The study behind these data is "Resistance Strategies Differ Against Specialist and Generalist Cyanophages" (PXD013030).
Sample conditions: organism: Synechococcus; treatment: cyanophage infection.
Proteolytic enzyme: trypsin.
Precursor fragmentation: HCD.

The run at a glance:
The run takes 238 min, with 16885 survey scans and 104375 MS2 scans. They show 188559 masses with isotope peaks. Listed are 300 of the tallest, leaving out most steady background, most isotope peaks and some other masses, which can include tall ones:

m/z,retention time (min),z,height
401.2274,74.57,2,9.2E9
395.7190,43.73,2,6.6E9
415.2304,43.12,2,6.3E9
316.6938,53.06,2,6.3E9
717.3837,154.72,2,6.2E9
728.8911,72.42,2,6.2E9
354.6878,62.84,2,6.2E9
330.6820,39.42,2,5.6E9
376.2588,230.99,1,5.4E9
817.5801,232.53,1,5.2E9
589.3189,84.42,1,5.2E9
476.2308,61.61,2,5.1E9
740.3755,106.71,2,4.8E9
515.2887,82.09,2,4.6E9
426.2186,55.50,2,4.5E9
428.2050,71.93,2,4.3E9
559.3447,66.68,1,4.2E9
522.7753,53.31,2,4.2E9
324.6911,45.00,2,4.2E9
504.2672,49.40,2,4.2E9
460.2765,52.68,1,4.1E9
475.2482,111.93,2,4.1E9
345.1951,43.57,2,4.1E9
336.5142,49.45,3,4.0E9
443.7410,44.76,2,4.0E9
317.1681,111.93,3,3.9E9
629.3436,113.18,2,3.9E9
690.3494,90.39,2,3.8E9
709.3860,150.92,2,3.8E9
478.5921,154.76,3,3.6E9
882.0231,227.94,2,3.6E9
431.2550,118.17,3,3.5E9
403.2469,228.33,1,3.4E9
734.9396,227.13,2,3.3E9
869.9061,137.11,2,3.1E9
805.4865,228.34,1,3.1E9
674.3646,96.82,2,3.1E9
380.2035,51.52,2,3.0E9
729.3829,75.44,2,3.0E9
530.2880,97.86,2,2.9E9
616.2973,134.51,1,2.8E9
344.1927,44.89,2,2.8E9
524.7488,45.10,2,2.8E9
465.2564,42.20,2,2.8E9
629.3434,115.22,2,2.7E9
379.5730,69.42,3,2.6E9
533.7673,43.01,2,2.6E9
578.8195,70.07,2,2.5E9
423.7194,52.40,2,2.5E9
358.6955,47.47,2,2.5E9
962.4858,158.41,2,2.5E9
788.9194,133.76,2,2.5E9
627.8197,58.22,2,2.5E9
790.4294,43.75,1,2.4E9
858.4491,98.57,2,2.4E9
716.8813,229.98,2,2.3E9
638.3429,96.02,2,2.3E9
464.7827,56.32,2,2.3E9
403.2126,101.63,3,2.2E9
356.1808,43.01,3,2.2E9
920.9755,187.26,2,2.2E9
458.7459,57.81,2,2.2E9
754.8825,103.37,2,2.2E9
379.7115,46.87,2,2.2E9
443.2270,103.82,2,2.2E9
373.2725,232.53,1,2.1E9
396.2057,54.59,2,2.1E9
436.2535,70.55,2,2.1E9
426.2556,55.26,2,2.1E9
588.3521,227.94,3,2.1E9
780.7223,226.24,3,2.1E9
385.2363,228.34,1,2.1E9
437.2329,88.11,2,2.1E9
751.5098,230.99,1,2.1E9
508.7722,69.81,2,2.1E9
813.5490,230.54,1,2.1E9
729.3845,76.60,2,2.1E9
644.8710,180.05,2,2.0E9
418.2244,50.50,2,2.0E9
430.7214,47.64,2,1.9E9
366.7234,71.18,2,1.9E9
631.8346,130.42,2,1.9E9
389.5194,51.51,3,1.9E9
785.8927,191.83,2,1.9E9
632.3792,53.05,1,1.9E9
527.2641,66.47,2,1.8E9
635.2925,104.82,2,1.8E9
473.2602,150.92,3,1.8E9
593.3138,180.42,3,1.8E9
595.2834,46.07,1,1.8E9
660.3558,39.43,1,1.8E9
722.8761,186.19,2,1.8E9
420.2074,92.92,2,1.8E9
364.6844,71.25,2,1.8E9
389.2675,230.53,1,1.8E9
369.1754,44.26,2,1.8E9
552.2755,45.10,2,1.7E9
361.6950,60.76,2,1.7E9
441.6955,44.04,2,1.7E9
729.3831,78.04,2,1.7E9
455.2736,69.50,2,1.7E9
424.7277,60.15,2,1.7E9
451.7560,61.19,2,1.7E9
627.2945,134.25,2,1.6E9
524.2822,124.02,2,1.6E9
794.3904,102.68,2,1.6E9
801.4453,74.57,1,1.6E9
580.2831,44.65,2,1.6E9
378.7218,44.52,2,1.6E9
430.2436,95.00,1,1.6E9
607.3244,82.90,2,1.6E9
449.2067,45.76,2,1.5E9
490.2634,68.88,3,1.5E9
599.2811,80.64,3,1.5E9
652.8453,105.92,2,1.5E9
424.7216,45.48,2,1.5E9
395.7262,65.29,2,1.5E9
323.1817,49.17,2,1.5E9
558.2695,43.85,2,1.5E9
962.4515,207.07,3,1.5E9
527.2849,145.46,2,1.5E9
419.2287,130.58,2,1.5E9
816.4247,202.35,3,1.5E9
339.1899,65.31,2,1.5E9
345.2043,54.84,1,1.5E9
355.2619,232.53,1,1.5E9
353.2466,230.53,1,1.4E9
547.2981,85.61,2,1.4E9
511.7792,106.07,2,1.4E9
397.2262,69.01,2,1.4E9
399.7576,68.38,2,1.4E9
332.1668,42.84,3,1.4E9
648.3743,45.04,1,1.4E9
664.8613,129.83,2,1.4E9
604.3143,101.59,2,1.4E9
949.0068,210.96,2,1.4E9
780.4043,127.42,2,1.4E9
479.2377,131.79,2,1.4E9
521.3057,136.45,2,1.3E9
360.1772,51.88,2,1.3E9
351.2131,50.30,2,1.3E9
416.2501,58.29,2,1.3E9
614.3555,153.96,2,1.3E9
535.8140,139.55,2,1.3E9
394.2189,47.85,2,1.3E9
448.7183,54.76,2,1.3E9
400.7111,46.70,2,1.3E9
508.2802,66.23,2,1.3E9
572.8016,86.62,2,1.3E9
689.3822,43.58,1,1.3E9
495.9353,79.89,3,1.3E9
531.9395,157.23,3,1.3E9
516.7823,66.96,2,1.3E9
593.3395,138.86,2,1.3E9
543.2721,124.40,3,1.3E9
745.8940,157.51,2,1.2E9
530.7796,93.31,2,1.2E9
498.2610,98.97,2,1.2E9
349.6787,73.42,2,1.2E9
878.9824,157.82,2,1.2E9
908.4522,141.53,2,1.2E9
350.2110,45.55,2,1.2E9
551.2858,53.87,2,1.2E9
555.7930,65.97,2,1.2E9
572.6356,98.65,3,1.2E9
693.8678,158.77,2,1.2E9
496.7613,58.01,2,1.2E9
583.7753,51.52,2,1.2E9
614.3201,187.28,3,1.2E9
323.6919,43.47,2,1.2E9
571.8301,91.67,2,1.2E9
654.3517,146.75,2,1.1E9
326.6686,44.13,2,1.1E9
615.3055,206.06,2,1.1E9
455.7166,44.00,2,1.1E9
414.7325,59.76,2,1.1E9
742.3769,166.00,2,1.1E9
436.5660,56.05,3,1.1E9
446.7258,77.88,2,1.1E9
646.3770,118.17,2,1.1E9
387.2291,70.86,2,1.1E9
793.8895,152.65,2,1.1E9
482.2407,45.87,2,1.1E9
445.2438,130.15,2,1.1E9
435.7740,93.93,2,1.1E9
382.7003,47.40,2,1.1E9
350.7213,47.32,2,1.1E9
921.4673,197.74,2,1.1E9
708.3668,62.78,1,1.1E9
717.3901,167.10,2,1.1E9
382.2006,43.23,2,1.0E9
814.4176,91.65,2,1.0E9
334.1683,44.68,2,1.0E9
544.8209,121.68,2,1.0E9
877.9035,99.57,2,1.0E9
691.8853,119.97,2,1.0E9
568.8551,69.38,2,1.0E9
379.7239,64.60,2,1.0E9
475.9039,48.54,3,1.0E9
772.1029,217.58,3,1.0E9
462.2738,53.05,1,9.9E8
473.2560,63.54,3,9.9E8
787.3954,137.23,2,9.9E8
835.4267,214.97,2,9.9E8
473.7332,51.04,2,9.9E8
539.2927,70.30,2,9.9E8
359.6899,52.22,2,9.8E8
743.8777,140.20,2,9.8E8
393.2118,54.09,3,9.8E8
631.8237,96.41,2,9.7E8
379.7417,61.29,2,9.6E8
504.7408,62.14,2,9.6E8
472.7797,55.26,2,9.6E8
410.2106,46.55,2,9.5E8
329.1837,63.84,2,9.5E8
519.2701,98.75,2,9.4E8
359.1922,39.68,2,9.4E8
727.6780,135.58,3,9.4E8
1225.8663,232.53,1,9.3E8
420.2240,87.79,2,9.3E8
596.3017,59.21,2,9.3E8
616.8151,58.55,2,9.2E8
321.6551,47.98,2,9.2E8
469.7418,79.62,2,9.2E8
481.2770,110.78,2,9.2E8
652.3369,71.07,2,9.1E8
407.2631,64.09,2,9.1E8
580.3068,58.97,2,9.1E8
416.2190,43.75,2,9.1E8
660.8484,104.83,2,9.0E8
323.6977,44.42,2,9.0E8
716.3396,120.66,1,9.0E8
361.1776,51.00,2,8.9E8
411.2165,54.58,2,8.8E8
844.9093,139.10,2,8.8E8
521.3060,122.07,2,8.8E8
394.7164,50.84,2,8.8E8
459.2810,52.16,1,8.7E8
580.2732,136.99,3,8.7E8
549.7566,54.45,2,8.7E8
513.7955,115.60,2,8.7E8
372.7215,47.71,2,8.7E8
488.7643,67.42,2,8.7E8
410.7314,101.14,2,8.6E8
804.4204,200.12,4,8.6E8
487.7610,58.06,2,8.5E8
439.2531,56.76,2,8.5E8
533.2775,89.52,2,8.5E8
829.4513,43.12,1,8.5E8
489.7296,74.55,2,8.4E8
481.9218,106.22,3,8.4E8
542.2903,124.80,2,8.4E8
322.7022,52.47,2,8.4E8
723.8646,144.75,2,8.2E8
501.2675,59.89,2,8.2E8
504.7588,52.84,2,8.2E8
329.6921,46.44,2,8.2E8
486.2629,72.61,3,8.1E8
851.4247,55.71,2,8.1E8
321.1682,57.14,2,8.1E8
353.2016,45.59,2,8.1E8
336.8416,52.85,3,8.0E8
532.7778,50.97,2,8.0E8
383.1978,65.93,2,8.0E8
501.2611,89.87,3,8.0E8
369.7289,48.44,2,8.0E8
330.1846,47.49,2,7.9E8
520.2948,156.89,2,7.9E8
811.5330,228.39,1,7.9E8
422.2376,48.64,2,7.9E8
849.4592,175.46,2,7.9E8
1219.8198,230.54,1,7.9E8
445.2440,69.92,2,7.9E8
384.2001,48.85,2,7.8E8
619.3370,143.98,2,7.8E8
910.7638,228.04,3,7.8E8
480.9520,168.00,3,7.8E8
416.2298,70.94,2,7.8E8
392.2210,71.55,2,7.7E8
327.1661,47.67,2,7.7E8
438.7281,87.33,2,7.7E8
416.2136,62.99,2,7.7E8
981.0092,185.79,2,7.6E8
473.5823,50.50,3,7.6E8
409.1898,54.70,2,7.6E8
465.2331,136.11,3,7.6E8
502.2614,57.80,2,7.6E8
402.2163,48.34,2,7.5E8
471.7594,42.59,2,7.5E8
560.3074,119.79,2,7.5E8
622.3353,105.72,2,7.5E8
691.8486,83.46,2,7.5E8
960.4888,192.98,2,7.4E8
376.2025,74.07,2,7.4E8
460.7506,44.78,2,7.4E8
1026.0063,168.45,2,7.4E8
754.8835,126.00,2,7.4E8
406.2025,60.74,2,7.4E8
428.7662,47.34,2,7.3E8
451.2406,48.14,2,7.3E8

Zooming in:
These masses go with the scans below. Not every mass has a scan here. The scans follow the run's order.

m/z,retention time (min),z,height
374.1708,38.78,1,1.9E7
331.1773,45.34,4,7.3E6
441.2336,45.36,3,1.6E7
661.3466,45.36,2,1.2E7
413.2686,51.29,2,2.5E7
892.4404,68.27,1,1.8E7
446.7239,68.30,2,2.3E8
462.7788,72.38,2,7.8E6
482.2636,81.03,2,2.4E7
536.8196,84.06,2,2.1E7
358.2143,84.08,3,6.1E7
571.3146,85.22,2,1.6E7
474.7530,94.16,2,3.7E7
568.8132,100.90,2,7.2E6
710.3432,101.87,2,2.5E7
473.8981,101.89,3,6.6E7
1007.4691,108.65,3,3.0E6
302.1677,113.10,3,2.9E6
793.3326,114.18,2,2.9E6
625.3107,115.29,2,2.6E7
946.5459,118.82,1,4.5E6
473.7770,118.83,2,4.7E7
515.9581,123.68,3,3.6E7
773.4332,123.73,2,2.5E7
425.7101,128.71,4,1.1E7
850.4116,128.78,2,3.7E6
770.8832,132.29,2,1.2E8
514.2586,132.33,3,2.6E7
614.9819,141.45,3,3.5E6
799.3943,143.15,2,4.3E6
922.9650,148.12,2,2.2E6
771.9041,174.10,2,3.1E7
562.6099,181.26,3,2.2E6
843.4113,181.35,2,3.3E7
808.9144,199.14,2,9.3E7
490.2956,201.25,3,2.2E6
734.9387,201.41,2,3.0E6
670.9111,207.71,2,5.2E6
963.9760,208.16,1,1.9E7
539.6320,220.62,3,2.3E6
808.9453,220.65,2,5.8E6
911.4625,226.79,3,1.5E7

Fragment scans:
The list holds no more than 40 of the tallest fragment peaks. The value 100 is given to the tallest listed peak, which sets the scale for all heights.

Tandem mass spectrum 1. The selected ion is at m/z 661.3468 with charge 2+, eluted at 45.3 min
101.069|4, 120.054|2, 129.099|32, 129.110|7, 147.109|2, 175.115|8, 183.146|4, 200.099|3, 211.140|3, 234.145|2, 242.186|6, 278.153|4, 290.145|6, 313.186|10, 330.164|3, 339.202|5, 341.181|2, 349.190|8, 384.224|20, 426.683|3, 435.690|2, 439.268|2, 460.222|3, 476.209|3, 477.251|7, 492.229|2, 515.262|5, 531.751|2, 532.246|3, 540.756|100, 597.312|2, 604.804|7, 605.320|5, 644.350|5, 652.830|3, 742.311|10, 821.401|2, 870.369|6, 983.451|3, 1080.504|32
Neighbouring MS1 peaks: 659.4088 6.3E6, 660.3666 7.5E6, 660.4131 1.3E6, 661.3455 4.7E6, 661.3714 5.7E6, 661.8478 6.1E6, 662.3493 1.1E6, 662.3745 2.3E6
Best hit: LKPLQHEGEDR
Confidence in the match: 0.99
Alternatives: none close
Fragment matches: [(290.145, "y2"), (476.209, "y4"), (742.311, "y6"), (870.369, "y7"), (435.690, "y7++"), (983.451, "y8"), (492.229, "y8++"), (1080.504, "y9"), (540.756, "y9++"), (604.804, "y10++"), (242.186, "b2"), (426.683, "y7-H2O++"), (531.751, "y9-H2O++"), (532.246, "y9-NH3++"), (652.830, "prec-NH3++"), (339.202, "int PLQ")]

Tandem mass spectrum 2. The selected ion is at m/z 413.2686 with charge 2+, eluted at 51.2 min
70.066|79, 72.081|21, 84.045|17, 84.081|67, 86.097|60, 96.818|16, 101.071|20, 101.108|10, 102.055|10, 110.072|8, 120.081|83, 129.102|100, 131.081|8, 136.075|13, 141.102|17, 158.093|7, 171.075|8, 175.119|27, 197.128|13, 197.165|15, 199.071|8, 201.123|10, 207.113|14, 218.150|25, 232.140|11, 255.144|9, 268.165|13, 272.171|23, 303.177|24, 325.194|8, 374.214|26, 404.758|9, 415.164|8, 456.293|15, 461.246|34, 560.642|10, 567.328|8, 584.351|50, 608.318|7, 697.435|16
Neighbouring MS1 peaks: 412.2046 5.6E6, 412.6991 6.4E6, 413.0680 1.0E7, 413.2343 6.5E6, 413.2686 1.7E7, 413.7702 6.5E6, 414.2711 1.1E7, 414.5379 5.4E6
Best hit: KIQALPR
Confidence in the match: 0.99
Alternatives: none close
Fragment matches: [(175.119, "y1"), (272.171, "y2"), (456.293, "y4"), (584.351, "y5"), (697.435, "y6"), (158.093, "y1-NH3"), (255.144, "y2-NH3"), (567.328, "y5-NH3"), (101.108, "a1"), (404.758, "prec-NH3++"), (70.066, "immonium P"), (84.045, "immonium Q-NH3"), (84.081, "immonium K-NH3"), (86.097, "immonium L/I"), (101.071, "immonium Q")]

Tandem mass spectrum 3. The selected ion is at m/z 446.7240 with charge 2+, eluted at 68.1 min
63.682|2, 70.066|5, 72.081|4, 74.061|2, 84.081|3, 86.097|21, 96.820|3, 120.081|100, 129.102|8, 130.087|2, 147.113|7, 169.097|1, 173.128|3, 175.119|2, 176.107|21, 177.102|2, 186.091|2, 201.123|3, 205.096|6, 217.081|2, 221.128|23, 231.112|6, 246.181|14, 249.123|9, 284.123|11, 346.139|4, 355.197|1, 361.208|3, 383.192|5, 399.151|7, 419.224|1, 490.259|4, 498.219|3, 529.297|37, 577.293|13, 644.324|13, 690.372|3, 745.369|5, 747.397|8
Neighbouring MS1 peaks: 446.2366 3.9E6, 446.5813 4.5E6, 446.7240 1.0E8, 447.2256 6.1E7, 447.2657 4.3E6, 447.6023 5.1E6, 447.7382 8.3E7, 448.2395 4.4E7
Best hit: FTDPADVK
Confidence in the match: 0.99
Alternatives: none close
Fragment matches: [(147.113, "y1"), (246.181, "y2"), (361.208, "y3"), (529.297, "y5"), (644.324, "y6"), (745.369, "y7"), (249.123, "b2"), (129.102, "y1-H2O"), (130.087, "y1-NH3"), (231.112, "b2-H2O"), (346.139, "b3-H2O"), (221.128, "a2"), (169.097, "int PA"), (217.081, "int TD"), (284.123, "int DPA"), (383.192, "int PADV"), (399.151, "int DPAD"), (70.066, "immonium P"), (72.081, "immonium V"), (74.061, "immonium T"), (84.081, "immonium K-NH3"), (120.081, "immonium F")]

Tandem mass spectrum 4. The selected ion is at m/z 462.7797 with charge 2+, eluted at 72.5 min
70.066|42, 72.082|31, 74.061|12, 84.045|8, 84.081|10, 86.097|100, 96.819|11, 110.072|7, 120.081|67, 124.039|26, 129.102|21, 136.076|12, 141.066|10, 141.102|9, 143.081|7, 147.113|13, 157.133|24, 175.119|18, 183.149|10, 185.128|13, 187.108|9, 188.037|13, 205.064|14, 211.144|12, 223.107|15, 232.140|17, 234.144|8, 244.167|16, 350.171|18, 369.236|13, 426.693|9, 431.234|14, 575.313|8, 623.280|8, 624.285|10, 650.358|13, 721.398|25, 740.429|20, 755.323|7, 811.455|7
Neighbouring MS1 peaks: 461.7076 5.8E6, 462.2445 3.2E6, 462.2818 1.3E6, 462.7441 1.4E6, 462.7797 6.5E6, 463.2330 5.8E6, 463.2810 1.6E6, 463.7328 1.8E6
Best hit: IATELHLK
Confidence in the match: 0.90
Alternatives: none close
Fragment matches: [(147.113, "y1"), (740.429, "y6"), (811.455, "y7"), (185.128, "b2"), (129.102, "y1-H2O"), (157.133, "a2"), (74.061, "immonium T"), (84.045, "immonium E-H2O"), (84.081, "immonium K-NH3"), (86.097, "immonium L/I"), (110.072, "immonium H")]

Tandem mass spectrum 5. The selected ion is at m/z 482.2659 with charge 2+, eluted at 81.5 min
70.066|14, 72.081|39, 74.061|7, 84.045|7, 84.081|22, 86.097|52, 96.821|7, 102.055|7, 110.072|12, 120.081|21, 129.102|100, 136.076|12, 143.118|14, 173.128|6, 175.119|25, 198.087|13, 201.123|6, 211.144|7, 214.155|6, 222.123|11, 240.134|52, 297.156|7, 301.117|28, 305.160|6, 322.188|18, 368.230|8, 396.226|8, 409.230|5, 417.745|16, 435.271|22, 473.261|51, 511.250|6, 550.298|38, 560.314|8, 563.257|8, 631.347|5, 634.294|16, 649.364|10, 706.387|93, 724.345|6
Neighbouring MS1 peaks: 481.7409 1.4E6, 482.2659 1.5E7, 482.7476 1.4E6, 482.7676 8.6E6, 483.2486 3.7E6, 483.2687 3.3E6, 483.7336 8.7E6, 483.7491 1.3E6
Best hit: EKGVDIFR
Confidence in the match: 0.99
Alternatives: none close
Fragment matches: [(175.119, "y1"), (322.188, "y2"), (435.271, "y3"), (550.298, "y4"), (649.364, "y5"), (706.387, "y6"), (417.745, "y7++"), (305.160, "y2-NH3"), (409.230, "y7-NH3++"), (240.134, "b2-H2O"), (297.156, "b3-H2O"), (396.226, "b4-H2O"), (511.250, "b5-H2O"), (102.055, "a1"), (473.261, "prec-H2O++"), (72.081, "immonium V"), (84.045, "immonium E-H2O"), (84.081, "immonium K-NH3"), (86.097, "immonium L/I"), (120.081, "immonium F")]

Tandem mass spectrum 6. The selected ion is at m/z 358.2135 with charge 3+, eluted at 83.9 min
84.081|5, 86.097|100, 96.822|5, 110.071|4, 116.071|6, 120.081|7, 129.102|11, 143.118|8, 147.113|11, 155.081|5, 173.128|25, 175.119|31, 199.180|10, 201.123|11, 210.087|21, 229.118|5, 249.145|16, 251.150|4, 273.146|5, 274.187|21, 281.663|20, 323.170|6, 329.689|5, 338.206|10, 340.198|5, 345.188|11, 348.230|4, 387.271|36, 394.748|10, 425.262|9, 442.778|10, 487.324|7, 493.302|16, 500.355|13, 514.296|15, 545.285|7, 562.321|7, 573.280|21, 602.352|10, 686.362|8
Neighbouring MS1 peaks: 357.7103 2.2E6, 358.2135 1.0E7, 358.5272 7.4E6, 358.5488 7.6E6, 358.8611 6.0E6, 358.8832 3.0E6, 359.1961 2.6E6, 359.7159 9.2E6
Best hit: STRPMLLVR
Confidence in the match: 0.99
Alternatives: none close
Fragment matches: [(175.119, "y1"), (274.187, "y2"), (387.271, "y3"), (500.355, "y4"), (442.778, "y7++"), (493.302, "y8++"), (345.188, "b3"), (573.280, "b5"), (686.362, "b6"), (545.285, "a5"), (86.097, "immonium L/I")]

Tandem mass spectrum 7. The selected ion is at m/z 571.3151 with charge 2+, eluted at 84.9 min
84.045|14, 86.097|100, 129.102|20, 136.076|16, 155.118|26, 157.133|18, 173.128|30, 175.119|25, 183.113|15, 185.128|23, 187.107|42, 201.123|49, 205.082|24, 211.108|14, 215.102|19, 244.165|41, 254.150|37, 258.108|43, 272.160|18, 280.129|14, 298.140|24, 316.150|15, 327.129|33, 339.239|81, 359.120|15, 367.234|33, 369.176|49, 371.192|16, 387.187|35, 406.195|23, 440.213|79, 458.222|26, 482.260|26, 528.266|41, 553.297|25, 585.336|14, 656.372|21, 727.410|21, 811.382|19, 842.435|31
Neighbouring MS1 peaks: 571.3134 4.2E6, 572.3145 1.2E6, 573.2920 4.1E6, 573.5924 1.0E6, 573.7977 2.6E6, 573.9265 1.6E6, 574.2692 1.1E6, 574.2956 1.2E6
Best hit: LSVDAAAAQAPK
Confidence in the match: 0.99
Alternatives: none close
Fragment matches: [(244.165, "y2"), (585.336, "y6"), (656.372, "y7"), (727.410, "y8"), (842.435, "y9"), (201.123, "b2"), (129.102, "y1-H2O"), (183.113, "b2-H2O"), (173.128, "a2"), (258.108, "int DAA"), (84.045, "immonium Q-NH3"), (86.097, "immonium L/I")]

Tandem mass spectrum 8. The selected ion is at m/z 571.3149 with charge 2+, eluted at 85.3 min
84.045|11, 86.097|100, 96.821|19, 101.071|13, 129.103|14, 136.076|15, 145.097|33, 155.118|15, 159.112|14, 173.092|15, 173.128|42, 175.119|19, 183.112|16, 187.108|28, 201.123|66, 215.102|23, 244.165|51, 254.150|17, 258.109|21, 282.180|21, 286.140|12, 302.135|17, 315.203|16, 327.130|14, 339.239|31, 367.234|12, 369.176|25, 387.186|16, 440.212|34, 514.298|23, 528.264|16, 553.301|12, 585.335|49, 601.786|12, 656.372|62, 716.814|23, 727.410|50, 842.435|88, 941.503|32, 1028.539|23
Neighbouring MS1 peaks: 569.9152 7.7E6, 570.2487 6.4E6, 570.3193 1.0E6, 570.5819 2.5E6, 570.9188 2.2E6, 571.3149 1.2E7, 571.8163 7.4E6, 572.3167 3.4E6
The same precursor as scan 7 and at about the same time. Recurring here: scan 7's b2, y2, y6, y7, y8 and y9.
Best hit: LSVDAAAAQAPK
Confidence in the match: 0.99
Alternatives: none close
Fragment matches: [(244.165, "y2"), (315.203, "y3"), (514.298, "y5"), (585.335, "y6"), (656.372, "y7"), (727.410, "y8"), (842.435, "y9"), (941.503, "y10"), (1028.539, "y11"), (201.123, "b2"), (129.103, "y1-H2O"), (183.112, "b2-H2O"), (282.180, "b3-H2O"), (173.128, "a2"), (159.112, "int SV-CO"), (187.108, "int SV"), (215.102, "int VD"), (258.109, "int DAA"), (286.140, "int VDA"), (302.135, "int SVD"), (84.045, "immonium Q-NH3"), (86.097, "immonium L/I"), (101.071, "immonium Q")]

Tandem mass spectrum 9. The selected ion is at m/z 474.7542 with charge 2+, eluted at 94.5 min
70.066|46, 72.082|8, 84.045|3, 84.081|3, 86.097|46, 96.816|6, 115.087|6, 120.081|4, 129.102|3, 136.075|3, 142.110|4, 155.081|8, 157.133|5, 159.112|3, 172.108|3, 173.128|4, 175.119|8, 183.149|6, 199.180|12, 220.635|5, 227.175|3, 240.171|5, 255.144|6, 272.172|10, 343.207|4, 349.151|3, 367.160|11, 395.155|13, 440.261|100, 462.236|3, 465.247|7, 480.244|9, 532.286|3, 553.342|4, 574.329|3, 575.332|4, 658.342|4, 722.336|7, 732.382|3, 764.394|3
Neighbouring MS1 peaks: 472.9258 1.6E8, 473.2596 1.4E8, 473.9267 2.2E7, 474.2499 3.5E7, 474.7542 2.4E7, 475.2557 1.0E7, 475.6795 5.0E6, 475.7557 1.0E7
Best hit: LLDLAM[Oxidation]EK
Confidence in the match: 0.60
Alternatives: none close
Fragment matches: [(722.336, "y6"), (227.175, "b2"), (129.102, "y1-H2O"), (658.342, "y6-CH4SO"), (199.180, "a2"), (84.045, "immonium E-H2O"), (84.081, "immonium K-NH3"), (86.097, "immonium L/I")]

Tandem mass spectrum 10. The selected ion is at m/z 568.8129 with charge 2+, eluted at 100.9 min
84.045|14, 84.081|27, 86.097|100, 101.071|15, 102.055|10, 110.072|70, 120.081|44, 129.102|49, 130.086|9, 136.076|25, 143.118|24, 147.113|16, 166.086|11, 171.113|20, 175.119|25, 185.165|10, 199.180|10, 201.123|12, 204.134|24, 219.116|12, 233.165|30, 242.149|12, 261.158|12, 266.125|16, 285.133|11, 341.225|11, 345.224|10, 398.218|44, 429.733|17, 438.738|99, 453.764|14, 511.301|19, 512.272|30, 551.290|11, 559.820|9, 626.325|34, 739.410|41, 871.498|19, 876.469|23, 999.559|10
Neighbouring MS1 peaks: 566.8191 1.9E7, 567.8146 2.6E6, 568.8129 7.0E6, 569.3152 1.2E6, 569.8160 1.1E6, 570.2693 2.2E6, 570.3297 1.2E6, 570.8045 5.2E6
Best hit: HQGLLQDLGR
Confidence in the match: 0.60
Alternatives: none close
Fragment matches: [(175.119, "y1"), (345.224, "y3"), (871.498, "y8"), (999.559, "y9"), (266.125, "b2"), (84.045, "immonium Q-NH3"), (86.097, "immonium L/I"), (101.071, "immonium Q"), (110.072, "immonium H")]

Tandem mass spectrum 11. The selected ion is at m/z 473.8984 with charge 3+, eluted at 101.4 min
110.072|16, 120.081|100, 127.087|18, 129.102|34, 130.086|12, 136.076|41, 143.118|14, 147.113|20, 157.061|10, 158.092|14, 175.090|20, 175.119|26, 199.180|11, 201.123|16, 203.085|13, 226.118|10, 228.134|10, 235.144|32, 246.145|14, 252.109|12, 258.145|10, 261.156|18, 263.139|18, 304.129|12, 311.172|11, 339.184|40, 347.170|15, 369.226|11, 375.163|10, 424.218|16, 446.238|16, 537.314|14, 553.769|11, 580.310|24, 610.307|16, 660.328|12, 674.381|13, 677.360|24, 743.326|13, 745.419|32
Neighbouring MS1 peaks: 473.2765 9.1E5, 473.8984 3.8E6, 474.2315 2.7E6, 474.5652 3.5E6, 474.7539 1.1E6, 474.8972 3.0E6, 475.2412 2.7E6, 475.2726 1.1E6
Best hit: FGGHWGTPGVYNK
Confidence in the match: 0.90
Alternatives: none close
Fragment matches: [(147.113, "y1"), (261.156, "y2"), (424.218, "y3"), (580.310, "y5"), (677.360, "y6"), (339.184, "y6++"), (743.326, "b7"), (129.102, "y1-H2O"), (130.086, "y1-NH3"), (660.328, "y6-NH3"), (235.144, "int VY-CO"), (252.109, "int GGH"), (263.139, "int VY"), (110.072, "immonium H"), (120.081, "immonium F"), (136.076, "immonium Y")]

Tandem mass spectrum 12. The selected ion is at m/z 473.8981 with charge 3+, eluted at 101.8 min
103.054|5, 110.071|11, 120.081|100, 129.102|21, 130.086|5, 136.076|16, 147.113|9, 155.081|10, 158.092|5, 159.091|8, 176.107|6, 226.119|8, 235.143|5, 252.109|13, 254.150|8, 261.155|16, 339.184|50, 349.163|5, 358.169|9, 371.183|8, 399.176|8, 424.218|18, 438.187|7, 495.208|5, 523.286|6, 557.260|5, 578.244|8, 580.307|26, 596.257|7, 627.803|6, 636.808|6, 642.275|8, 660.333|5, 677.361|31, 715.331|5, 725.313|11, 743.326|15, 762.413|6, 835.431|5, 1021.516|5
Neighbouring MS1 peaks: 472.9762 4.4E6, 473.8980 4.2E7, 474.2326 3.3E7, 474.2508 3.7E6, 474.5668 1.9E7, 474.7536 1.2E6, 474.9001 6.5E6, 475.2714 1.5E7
Same precursor as scan 11 and at about the same time. Recurring here: scan 11's b7, y1, y2, y3, y5, y6 and y6++.
Best hit: FGGHWGTPGVYNK
Confidence in the match: 0.99
Alternatives: none close
Fragment matches: [(147.113, "y1"), (261.155, "y2"), (424.218, "y3"), (523.286, "y4"), (580.307, "y5"), (677.361, "y6"), (339.184, "y6++"), (835.431, "y8"), (1021.516, "y9"), (636.808, "y12++"), (399.176, "b4"), (642.275, "b6"), (743.326, "b7"), (129.102, "y1-H2O"), (130.086, "y1-NH3"), (660.333, "y6-NH3"), (627.803, "y12-H2O++"), (725.313, "b7-H2O"), (371.183, "a4"), (715.331, "a7"), (155.081, "int PG"), (252.109, "int GGH"), (254.150, "int PGV"), (438.187, "int GGHW"), (110.071, "immonium H"), (120.081, "immonium F"), (136.076, "immonium Y"), (159.091, "immonium W")]

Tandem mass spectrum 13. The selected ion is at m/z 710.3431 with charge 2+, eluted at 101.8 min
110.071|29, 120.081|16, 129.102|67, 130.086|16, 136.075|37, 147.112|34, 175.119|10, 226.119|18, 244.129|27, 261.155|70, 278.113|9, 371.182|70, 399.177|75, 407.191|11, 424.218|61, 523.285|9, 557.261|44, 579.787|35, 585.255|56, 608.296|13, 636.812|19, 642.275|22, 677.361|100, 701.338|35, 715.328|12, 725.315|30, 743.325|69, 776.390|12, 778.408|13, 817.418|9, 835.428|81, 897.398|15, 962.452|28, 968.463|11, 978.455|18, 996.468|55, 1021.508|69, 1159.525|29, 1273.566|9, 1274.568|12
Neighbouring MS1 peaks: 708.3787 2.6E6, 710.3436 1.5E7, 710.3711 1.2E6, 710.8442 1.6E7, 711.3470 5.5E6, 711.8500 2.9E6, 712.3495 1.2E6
The same neutral mass as scan 12, at another charge and at about the same time. Recurring here: scan 12's y1, y2, y3, y4, y6, y8, y9 and y12++.
Best hit: FGGHWGTPGVYNK
Confidence in the match: 0.99
Alternatives: none close
Fragment matches: [(147.112, "y1"), (261.155, "y2"), (424.218, "y3"), (523.285, "y4"), (677.361, "y6"), (778.408, "y7"), (835.428, "y8"), (1021.508, "y9"), (579.787, "y10++"), (608.296, "y11++"), (636.812, "y12++"), (399.177, "b4"), (585.255, "b5"), (642.275, "b6"), (743.325, "b7"), (897.398, "b9"), (996.468, "b10"), (1159.525, "b11"), (1273.566, "b12"), (129.102, "y1-H2O"), (130.086, "y1-NH3"), (244.129, "y2-NH3"), (407.191, "y3-NH3"), (817.418, "y8-H2O"), (725.315, "b7-H2O"), (978.455, "b10-H2O"), (371.182, "a4"), (557.261, "a5"), (715.328, "a7"), (701.338, "prec-H2O++"), (278.113, "int YN"), (110.071, "immonium H"), (120.081, "immonium F"), (136.075, "immonium Y"), (1274.568, "b12 M+1")]

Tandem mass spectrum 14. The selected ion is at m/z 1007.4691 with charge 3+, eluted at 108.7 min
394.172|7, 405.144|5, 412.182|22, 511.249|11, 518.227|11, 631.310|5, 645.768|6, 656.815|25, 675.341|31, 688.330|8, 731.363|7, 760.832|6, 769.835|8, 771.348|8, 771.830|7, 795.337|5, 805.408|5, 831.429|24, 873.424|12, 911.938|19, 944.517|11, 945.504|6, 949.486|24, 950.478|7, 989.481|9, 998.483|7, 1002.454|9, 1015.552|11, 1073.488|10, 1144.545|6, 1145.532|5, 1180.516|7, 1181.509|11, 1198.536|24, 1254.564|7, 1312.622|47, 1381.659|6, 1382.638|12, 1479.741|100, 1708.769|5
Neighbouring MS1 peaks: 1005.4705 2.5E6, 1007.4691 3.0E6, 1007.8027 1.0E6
Best hit: TDSSPQSNPNAVPGAADVPAAAEGQQQEQR
Confidence in the match: 0.60
Alternatives: none close
Fragment matches: [(688.330, "y5"), (873.424, "y7"), (1002.454, "y8"), (1073.488, "y9"), (1144.545, "y10"), (1312.622, "y12"), (656.815, "y12++"), (911.938, "y18++"), (1198.536, "b12"), (1708.769, "b18"), (1180.516, "b12-H2O"), (1181.509, "b12-NH3"), (412.182, "int PGAAD"), (511.249, "int PGAADV")]

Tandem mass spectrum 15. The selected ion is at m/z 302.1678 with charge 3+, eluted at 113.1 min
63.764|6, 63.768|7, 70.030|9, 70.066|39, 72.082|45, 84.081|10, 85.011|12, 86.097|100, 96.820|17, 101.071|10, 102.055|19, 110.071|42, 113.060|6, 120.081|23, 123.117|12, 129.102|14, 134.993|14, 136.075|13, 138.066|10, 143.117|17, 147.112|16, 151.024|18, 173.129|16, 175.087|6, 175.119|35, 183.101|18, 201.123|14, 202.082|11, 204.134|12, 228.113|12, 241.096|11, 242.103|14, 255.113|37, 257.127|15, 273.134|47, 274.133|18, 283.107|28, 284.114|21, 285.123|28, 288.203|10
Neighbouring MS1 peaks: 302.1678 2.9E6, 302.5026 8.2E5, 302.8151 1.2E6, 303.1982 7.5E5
Best hit: no confident match

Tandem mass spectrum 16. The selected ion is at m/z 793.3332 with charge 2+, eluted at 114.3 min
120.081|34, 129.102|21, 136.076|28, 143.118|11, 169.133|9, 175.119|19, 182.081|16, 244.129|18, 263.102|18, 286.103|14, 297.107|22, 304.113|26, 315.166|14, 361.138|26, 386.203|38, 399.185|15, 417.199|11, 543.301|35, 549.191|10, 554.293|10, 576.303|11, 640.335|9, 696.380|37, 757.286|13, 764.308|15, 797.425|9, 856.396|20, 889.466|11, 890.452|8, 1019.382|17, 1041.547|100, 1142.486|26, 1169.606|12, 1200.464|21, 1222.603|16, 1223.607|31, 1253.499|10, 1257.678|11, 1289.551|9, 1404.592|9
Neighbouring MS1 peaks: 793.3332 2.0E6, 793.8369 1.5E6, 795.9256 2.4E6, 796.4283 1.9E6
Best hit: KDAAPAGGGMGGGDFDY
Confidence in the match: 0.99
Alternatives: none close
Fragment matches: [(182.081, "y1"), (297.107, "y2"), (1200.464, "y13"), (244.129, "b2"), (315.166, "b3"), (386.203, "b4"), (554.293, "b6"), (856.396, "b10"), (1142.486, "b14"), (1289.551, "b15"), (1404.592, "b16"), (120.081, "immonium F"), (136.076, "immonium Y")]
Likely also present: SDTIQPFTPGGAPAAR [z=2] - y1 175.119, b3 304.113, b4 417.199, y8 696.380, y9 797.425, y11 1041.547, y12 1169.606

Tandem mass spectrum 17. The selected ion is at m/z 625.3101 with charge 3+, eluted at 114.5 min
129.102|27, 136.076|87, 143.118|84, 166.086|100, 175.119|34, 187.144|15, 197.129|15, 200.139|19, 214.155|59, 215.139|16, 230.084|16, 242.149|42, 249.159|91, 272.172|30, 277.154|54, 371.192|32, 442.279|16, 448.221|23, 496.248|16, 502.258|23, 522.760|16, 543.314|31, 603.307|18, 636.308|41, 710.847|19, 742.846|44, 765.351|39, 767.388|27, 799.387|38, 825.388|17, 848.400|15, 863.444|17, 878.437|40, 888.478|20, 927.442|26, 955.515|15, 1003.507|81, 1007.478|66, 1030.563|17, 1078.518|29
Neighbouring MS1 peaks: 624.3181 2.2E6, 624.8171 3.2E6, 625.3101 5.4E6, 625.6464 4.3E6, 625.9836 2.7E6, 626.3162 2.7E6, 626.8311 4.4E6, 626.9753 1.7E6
Best hit: IYITNQDVGFM[Oxidation]KPGM[Oxidation]K
Confidence in the match: 0.90
Alternatives: none close
Fragment matches: [(448.221, "y4"), (927.442, "y8"), (742.846, "y13++"), (799.387, "y14++"), (277.154, "b2"), (129.102, "y1-H2O"), (863.444, "y8-CH4SO"), (710.847, "y13-CH4SO++"), (767.388, "y14-CH4SO++"), (249.159, "a2"), (136.076, "immonium Y")]

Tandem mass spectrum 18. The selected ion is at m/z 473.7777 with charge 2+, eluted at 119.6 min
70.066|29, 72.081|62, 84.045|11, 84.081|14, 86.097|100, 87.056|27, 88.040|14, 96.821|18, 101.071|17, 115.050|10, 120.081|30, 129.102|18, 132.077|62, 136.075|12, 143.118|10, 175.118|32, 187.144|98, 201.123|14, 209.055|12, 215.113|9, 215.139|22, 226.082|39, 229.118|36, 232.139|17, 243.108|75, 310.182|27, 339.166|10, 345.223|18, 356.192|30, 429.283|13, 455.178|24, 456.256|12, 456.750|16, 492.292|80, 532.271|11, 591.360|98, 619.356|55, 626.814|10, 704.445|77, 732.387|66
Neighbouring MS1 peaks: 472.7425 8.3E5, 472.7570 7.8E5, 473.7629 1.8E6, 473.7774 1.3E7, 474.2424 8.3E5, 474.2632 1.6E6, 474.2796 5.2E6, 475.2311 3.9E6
Best hit: NQLVFIGR
Confidence in the match: 0.99
Alternatives: none close
Fragment matches: [(175.118, "y1"), (232.139, "y2"), (345.223, "y3"), (492.292, "y4"), (591.360, "y5"), (704.445, "y6"), (243.108, "b2"), (356.192, "b3"), (226.082, "b2-NH3"), (339.166, "b3-NH3"), (87.056, "a1"), (215.113, "a2"), (72.081, "immonium V"), (84.045, "immonium Q-NH3"), (86.097, "immonium L/I"), (101.071, "immonium Q"), (120.081, "immonium F")]

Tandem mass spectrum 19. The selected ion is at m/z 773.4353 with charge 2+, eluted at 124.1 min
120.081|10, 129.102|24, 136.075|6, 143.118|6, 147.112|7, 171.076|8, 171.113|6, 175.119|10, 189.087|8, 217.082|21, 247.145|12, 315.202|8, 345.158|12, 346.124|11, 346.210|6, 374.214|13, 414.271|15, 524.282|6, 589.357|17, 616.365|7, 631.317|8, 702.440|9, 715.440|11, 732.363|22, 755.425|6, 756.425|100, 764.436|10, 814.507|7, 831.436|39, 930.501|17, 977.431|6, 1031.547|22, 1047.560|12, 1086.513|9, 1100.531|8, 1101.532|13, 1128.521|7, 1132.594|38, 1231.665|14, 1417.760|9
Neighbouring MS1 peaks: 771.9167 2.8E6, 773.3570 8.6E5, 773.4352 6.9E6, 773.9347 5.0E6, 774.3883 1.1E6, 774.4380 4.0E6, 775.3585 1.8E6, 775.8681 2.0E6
Best hit: KSVVTTVVTAADAAGR
Confidence in the match: 0.99
Alternatives: none close
Fragment matches: [(175.119, "y1"), (374.214, "y4"), (631.317, "y7"), (732.363, "y8"), (831.436, "y9"), (930.501, "y10"), (1031.547, "y11"), (1132.594, "y12"), (1231.665, "y13"), (1417.760, "y15"), (315.202, "b3"), (414.271, "b4"), (616.365, "b6"), (715.440, "b7"), (814.507, "b8"), (764.436, "prec-H2O++")]

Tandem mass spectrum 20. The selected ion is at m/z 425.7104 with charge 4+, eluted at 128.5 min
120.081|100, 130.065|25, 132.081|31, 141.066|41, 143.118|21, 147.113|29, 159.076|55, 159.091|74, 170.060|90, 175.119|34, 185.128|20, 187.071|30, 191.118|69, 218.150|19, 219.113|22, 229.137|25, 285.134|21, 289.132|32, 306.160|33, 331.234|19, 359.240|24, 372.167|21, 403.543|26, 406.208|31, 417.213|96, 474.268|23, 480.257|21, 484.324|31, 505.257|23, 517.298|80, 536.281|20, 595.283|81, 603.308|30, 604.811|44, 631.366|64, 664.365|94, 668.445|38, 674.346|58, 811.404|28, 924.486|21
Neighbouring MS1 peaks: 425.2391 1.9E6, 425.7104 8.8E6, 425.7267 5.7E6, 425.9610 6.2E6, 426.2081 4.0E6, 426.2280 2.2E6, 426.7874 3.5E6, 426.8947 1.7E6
Best hit: ADASFHFIHAEDIAR
Confidence in the match: 0.99
Alternatives: none close
Fragment matches: [(175.119, "y1"), (359.240, "y3"), (474.268, "y4"), (603.308, "y5"), (674.346, "y6"), (811.404, "y7"), (406.208, "y7++"), (924.486, "y8"), (536.281, "y9++"), (604.811, "y10++"), (403.543, "y10+++"), (505.257, "y13+++"), (187.071, "b2"), (159.076, "a2"), (372.167, "int SFH"), (120.081, "immonium F")]

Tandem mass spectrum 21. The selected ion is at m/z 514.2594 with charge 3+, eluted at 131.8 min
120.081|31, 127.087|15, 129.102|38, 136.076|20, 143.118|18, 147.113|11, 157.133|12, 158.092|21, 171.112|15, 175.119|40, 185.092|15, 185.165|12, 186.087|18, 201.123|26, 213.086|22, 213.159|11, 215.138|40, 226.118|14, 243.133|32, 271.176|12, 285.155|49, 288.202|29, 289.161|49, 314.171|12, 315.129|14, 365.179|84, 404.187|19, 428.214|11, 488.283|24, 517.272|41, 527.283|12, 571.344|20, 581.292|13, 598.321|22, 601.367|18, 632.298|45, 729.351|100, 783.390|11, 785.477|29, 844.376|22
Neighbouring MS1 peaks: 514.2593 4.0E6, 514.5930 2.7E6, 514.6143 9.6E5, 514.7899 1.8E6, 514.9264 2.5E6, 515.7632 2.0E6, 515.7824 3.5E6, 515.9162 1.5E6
Best hit: NAVIEAVDPDLDNR
Confidence in the match: 0.99
Alternatives: none close
Fragment matches: [(175.119, "y1"), (289.161, "y2"), (404.187, "y3"), (517.272, "y4"), (632.298, "y5"), (729.351, "y6"), (365.179, "y6++"), (844.376, "y7"), (186.087, "b2"), (285.155, "b3"), (527.283, "b5"), (598.321, "b6"), (581.292, "b6-NH3"), (158.092, "a2"), (143.118, "int AV-CO"), (171.112, "int AV"), (185.092, "int DP-CO"), (185.165, "int VI-CO"), (213.086, "int DP"), (213.159, "int VI"), (215.138, "int IE-CO"), (243.133, "int IE"), (314.171, "int IEA")]

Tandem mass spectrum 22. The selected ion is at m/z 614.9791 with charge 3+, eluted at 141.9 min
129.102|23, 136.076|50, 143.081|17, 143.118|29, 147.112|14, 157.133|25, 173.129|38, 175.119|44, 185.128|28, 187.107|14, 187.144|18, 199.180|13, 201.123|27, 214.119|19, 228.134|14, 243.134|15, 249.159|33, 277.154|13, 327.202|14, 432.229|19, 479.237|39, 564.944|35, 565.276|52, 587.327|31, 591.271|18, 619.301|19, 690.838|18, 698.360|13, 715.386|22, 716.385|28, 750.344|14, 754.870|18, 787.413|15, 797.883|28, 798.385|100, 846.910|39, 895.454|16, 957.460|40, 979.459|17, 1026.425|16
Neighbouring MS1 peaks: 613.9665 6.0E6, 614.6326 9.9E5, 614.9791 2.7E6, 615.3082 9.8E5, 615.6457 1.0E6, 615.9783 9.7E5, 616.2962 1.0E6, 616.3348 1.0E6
Best hit: IYITNQDVGFMKPGMK with an M+1 precursor
Confidence in the match: 0.50
Alternatives: IYITN[Deamidated]QDVGFMKPGMK - 0.15
Fragment matches (first sequence): [(147.112, "y1"), (432.229, "y4"), (895.454, "y8"), (619.301, "y11++"), (277.154, "b2"), (129.102, "y1-H2O"), (587.327, "b5-H2O"), (715.386, "b6-H2O"), (249.159, "a2"), (136.076, "immonium Y"), (716.385, "b6-H2O M+1")]

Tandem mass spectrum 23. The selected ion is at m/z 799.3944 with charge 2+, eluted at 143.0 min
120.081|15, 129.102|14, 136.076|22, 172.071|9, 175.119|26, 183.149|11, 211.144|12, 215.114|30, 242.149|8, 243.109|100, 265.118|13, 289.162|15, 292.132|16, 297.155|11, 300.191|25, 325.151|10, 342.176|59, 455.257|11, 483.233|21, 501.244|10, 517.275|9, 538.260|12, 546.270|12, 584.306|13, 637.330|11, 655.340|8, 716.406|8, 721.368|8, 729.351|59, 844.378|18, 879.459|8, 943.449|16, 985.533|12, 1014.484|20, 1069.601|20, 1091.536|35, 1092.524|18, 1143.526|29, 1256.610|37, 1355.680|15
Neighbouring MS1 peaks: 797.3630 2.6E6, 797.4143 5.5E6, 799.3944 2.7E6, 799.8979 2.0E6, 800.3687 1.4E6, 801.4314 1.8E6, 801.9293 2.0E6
Against scan 21, this peptide measures about 57.02 Da heavier. Recurring here: scan 21's y1, y2, y4, y6 and y7. Shifted by that mass: scan 21's b2 to 243.109, b3 to 342.176, b5 to 584.306, b6 to 655.340.
Best hit: [Carbamidomethyl]-NAVIEAVDPDLDNR
Confidence in the match: 0.90
Alternatives: none close
Fragment matches: [(175.119, "y1"), (289.162, "y2"), (517.275, "y4"), (729.351, "y6"), (844.378, "y7"), (943.449, "y8"), (1014.484, "y9"), (1143.526, "y10"), (1256.610, "y11"), (1355.680, "y12"), (172.071, "b1"), (243.109, "b2"), (342.176, "b3"), (455.257, "b4"), (584.306, "b5"), (655.340, "b6"), (325.151, "b3-NH3"), (637.330, "b6-H2O"), (215.114, "a2")]

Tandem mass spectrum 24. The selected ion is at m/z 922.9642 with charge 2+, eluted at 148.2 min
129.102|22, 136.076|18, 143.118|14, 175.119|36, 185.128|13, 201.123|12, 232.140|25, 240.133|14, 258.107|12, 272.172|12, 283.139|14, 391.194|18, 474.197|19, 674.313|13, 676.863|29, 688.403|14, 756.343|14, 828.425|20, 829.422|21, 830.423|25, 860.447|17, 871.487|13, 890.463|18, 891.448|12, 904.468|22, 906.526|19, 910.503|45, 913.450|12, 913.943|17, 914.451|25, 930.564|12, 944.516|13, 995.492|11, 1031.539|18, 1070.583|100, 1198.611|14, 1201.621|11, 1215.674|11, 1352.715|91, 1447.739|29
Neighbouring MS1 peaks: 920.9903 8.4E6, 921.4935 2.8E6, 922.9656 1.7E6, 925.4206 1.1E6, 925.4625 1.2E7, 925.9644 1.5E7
Best hit: GTVSM[Oxidation]PGQPLGDALLSER with an M+1 precursor
Confidence in the match: 0.90
Alternatives: none close
Fragment matches: [(175.119, "y1"), (391.194, "y3"), (688.403, "y6"), (860.447, "y8"), (1070.583, "y10"), (1352.715, "y13"), (676.863, "y13++"), (240.133, "b3-H2O"), (474.197, "b5-H2O"), (890.463, "prec-CH4SO++"), (913.450, "prec-H2O++"), (913.943, "prec-NH3++"), (185.128, "int AL"), (201.123, "int TV"), (283.139, "int PGQ"), (914.451, "prec-NH3++ M+1")]

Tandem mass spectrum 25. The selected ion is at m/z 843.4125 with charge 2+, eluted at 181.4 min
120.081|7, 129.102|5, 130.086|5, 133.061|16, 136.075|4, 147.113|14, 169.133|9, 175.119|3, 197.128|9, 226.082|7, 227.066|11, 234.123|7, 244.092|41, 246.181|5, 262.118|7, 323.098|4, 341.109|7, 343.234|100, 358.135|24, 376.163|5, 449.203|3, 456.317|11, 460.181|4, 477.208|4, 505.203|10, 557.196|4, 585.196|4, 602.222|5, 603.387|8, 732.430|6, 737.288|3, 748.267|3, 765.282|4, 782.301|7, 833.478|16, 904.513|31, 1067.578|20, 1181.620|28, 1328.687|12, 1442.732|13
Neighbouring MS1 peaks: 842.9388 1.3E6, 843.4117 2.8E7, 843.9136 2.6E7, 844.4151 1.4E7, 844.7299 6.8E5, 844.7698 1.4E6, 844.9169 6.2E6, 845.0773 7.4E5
Best hit: DQNFNYATEFIPVK
Confidence in the match: 0.99
Alternatives: none close
Fragment matches: [(147.113, "y1"), (246.181, "y2"), (343.234, "y3"), (456.317, "y4"), (603.387, "y5"), (732.430, "y6"), (833.478, "y7"), (904.513, "y8"), (1067.578, "y9"), (1181.620, "y10"), (1328.687, "y11"), (1442.732, "y12"), (244.092, "b2"), (358.135, "b3"), (505.203, "b4"), (129.102, "y1-H2O"), (130.086, "y1-NH3"), (226.082, "b2-H2O"), (227.066, "b2-NH3"), (341.109, "b3-NH3"), (602.222, "b5-NH3"), (765.282, "b6-NH3"), (477.208, "a4"), (169.133, "int PV-CO"), (197.128, "int PV"), (234.123, "int NF-CO"), (262.118, "int NF"), (376.163, "int NFN"), (449.203, "int ATEF"), (120.081, "immonium F"), (136.075, "immonium Y")]

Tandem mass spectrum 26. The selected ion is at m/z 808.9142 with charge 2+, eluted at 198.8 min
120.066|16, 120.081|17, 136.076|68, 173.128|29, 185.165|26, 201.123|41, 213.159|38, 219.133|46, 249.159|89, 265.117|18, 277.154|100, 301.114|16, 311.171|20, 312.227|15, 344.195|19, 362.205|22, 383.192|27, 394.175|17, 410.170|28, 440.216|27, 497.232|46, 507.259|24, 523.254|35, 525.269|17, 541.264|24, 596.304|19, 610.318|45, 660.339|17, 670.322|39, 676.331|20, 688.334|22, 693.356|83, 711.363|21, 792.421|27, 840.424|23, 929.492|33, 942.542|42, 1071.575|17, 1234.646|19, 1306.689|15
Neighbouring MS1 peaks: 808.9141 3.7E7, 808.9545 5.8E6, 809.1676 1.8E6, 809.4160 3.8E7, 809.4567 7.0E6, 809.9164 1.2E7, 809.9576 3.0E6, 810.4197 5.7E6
Best hit: LYYTFPVGENLTVT
Confidence in the match: 0.90
Alternatives: none close
Fragment matches: [(120.066, "y1"), (219.133, "y2"), (929.492, "y9"), (277.154, "b2"), (440.216, "b3"), (541.264, "b4"), (688.334, "b5"), (201.123, "y2-H2O"), (523.254, "b4-H2O"), (670.322, "b5-H2O"), (249.159, "a2"), (660.339, "a5"), (265.117, "int YT"), (301.114, "int GEN"), (344.195, "int FPV"), (383.192, "int PVGE"), (497.232, "int PVGEN"), (610.318, "int PVGENL"), (120.081, "immonium F"), (136.076, "immonium Y")]

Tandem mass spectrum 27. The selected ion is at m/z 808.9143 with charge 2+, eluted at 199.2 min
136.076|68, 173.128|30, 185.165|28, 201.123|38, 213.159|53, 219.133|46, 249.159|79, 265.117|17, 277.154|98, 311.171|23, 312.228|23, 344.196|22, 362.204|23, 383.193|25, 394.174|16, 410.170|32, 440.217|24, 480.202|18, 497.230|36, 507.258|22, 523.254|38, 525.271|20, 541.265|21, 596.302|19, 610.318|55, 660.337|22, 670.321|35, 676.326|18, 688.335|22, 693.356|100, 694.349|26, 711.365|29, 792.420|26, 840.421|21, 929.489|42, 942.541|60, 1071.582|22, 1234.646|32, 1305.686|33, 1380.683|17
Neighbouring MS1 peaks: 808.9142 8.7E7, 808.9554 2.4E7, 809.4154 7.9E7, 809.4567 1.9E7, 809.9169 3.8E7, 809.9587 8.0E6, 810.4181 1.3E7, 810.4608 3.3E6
The same precursor as scan 26 and at about the same time. Shared peaks include that scan's b2, b3, b4, b5, y2 and y9.
Best hit: LYYTFPVGENLTVT
Confidence in the match: 0.90
Alternatives: none close
Fragment matches: [(219.133, "y2"), (929.489, "y9"), (277.154, "b2"), (440.217, "b3"), (541.265, "b4"), (688.335, "b5"), (201.123, "y2-H2O"), (523.254, "b4-H2O"), (670.321, "b5-H2O"), (1380.683, "b12-H2O"), (249.159, "a2"), (660.337, "a5"), (344.196, "int FPV"), (383.193, "int PVGE"), (610.318, "int PVGENL"), (136.076, "immonium Y")]

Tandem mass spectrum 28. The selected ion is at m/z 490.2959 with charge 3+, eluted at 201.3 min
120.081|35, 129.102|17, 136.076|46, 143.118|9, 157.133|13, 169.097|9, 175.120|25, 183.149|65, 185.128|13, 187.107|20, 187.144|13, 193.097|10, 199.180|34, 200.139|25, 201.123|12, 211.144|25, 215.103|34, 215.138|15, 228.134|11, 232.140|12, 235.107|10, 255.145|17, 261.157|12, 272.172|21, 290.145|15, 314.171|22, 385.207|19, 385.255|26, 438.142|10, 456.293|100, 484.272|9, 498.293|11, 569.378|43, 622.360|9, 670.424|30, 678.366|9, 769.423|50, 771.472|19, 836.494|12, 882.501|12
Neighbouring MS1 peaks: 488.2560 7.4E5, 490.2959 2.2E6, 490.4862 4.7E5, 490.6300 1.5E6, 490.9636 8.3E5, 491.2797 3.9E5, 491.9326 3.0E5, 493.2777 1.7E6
Best hit: VDVVALTTTLALPR
Confidence in the match: 0.99
Alternatives: none close
Fragment matches: [(175.120, "y1"), (272.172, "y2"), (385.255, "y3"), (456.293, "y4"), (569.378, "y5"), (670.424, "y6"), (771.472, "y7"), (215.103, "b2"), (314.171, "b3"), (484.272, "b5"), (255.145, "y2-NH3"), (882.501, "b9-H2O"), (187.107, "a2"), (157.133, "int AL-CO"), (183.149, "int LP-CO"), (185.128, "int AL"), (187.144, "int LT-CO"), (211.144, "int LP"), (215.138, "int LT"), (385.207, "int DVVA")]

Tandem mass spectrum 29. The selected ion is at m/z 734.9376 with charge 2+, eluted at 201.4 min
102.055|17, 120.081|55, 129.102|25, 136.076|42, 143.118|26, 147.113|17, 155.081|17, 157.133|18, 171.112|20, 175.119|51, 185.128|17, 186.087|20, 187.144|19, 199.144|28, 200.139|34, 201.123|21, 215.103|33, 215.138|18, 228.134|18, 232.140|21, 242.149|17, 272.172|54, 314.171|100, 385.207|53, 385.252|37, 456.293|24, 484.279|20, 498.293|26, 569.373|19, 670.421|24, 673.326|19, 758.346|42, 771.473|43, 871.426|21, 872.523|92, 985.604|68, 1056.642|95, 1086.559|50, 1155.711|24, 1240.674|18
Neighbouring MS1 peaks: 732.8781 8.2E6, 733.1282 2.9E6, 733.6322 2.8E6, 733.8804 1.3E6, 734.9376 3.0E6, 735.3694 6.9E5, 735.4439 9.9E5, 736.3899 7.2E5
The same neutral mass as scan 28, in a different charge state and at about the same time. The peaks in common include that scan's b5, y1, y2, y3, y4, y5, y6 and y7.
Best hit: VDVVALTTTLALPR
Confidence in the match: 0.99
Alternatives: none close
Fragment matches: [(175.119, "y1"), (272.172, "y2"), (385.252, "y3"), (456.293, "y4"), (569.373, "y5"), (670.421, "y6"), (771.473, "y7"), (872.523, "y8"), (985.604, "y9"), (1056.642, "y10"), (1155.711, "y11"), (215.103, "b2"), (314.171, "b3"), (484.279, "b5"), (143.118, "int VA-CO"), (157.133, "int AL-CO"), (171.112, "int VA"), (185.128, "int AL"), (187.144, "int LT-CO"), (199.144, "int VV"), (215.138, "int LT"), (385.207, "int DVVA")]

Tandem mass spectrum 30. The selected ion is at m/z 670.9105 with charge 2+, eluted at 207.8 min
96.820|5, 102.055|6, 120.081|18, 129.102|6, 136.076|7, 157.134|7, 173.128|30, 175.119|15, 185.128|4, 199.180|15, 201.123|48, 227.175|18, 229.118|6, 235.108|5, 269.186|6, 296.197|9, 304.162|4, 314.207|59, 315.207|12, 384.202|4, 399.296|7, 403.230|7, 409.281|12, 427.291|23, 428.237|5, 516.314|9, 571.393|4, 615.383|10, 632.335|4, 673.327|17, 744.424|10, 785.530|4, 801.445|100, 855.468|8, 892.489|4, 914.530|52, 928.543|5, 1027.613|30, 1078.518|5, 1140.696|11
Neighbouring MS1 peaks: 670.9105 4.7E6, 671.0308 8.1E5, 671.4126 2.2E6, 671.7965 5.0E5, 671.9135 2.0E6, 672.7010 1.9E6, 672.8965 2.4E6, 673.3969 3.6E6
Best hit: SIILLGEVIVER
Confidence in the match: 0.99
Alternatives: none close
Fragment matches: [(175.119, "y1"), (304.162, "y2"), (403.230, "y3"), (516.314, "y4"), (615.383, "y5"), (744.424, "y6"), (801.445, "y7"), (914.530, "y8"), (1027.613, "y9"), (1140.696, "y10"), (201.123, "b2"), (314.207, "b3"), (427.291, "b4"), (296.197, "b3-H2O"), (409.281, "b4-H2O"), (173.128, "a2"), (399.296, "a4"), (199.180, "int II-CO"), (227.175, "int II"), (229.118, "int EV"), (102.055, "immonium E")]

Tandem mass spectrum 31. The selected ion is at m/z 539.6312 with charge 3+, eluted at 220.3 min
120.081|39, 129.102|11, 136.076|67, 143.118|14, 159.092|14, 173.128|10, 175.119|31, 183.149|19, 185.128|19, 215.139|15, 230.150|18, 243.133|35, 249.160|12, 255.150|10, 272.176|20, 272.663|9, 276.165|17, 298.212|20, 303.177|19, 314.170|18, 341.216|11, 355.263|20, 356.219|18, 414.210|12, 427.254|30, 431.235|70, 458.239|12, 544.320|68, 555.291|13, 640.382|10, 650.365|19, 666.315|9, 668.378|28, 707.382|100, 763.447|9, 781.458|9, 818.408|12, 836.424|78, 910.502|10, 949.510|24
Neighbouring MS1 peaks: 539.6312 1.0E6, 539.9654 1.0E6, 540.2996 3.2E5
Best hit: WLTGPILEYIQQR
Confidence in the match: 0.99
Alternatives: none close
Fragment matches: [(175.119, "y1"), (303.177, "y2"), (431.235, "y3"), (544.320, "y4"), (272.663, "y4++"), (707.382, "y5"), (836.424, "y6"), (949.510, "y7"), (458.239, "b4"), (555.291, "b5"), (668.378, "b6"), (781.458, "b7"), (910.502, "b8"), (414.210, "y3-NH3"), (818.408, "y6-H2O"), (650.365, "b6-H2O"), (763.447, "b7-H2O"), (272.176, "a2"), (640.382, "a6"), (215.139, "int LT"), (243.133, "int LE"), (356.219, "int ILE"), (136.076, "immonium Y"), (159.092, "immonium W")]

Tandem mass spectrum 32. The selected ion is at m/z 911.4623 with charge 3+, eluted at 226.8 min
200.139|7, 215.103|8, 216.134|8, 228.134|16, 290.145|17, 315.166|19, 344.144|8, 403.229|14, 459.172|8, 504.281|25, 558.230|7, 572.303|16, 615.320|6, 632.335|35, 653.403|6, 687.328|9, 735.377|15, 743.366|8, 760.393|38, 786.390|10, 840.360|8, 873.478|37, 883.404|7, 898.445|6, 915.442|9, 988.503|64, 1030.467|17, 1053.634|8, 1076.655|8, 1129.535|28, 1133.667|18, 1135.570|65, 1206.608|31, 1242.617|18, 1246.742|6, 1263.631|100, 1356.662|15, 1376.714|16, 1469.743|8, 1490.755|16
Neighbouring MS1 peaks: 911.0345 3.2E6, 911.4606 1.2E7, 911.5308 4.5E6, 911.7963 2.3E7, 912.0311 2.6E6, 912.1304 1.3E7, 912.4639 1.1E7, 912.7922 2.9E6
Best hit: SKEAGVDVEDVLNLGAFDLQQTLDR
Confidence in the match: 0.99
Alternatives: none close
Fragment matches: [(290.145, "y2"), (403.229, "y3"), (504.281, "y4"), (632.335, "y5"), (760.393, "y6"), (873.478, "y7"), (988.503, "y8"), (1135.570, "y9"), (1206.608, "y10"), (1263.631, "y11"), (1376.714, "y12"), (1490.755, "y13"), (216.134, "b2"), (572.303, "b6"), (687.328, "b7"), (786.390, "b8"), (915.442, "b9"), (1030.467, "b10"), (1129.535, "b11"), (1242.617, "b12"), (1356.662, "b13"), (1469.743, "b14"), (735.377, "b14++"), (743.366, "y6-NH3"), (200.139, "int LN-CO"), (215.103, "int VD"), (228.134, "int LN"), (344.144, "int DVE"), (459.172, "int DVED")]

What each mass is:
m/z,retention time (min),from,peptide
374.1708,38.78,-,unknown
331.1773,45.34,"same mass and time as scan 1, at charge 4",LKPLQHEGEDR
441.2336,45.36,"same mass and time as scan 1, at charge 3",LKPLQHEGEDR
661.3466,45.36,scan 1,LKPLQHEGEDR
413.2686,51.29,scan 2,KIQALPR
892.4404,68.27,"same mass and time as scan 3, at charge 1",FTDPADVK
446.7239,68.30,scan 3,FTDPADVK
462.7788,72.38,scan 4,IATELHLK
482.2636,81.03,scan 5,EKGVDIFR
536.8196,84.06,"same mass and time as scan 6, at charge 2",STRPMLLVR
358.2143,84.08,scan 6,STRPMLLVR
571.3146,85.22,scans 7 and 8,LSVDAAAAQAPK
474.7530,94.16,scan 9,LLDLAM[Oxidation]EK (uncertain)
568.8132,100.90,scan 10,HQGLLQDLGR (uncertain)
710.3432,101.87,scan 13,FGGHWGTPGVYNK
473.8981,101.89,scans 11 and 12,FGGHWGTPGVYNK
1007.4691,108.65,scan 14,TDSSPQSNPNAVPGAADVPAAAEGQQQEQR (uncertain)
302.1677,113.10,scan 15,unknown
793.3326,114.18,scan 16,KDAAPAGGGMGGGDFDY
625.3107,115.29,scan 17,IYITNQDVGFM[Oxidation]KPGM[Oxidation]K
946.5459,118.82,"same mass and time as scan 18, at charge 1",NQLVFIGR
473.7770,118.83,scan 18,NQLVFIGR
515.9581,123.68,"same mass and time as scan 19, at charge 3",KSVVTTVVTAADAAGR
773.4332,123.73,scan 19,KSVVTTVVTAADAAGR
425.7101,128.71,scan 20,ADASFHFIHAEDIAR
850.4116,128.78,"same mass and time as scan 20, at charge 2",ADASFHFIHAEDIAR
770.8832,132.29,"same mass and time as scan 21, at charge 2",NAVIEAVDPDLDNR
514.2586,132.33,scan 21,NAVIEAVDPDLDNR
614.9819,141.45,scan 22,IYITNQDVGFMKPGMK with an M+1 precursor (uncertain)
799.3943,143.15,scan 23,[Carbamidomethyl]-NAVIEAVDPDLDNR
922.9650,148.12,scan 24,GTVSM[Oxidation]PGQPLGDALLSER with an M+1 precursor
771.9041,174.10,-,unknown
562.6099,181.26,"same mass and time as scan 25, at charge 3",DQNFNYATEFIPVK
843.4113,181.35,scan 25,DQNFNYATEFIPVK
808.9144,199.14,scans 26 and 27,LYYTFPVGENLTVT
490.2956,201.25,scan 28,VDVVALTTTLALPR
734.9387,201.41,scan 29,VDVVALTTTLALPR
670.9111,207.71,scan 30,SIILLGEVIVER
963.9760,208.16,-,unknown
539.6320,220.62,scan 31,WLTGPILEYIQQR
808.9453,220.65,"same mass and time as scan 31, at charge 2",WLTGPILEYIQQR
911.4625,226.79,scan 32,SKEAGVDVEDVLNLGAFDLQQTLDR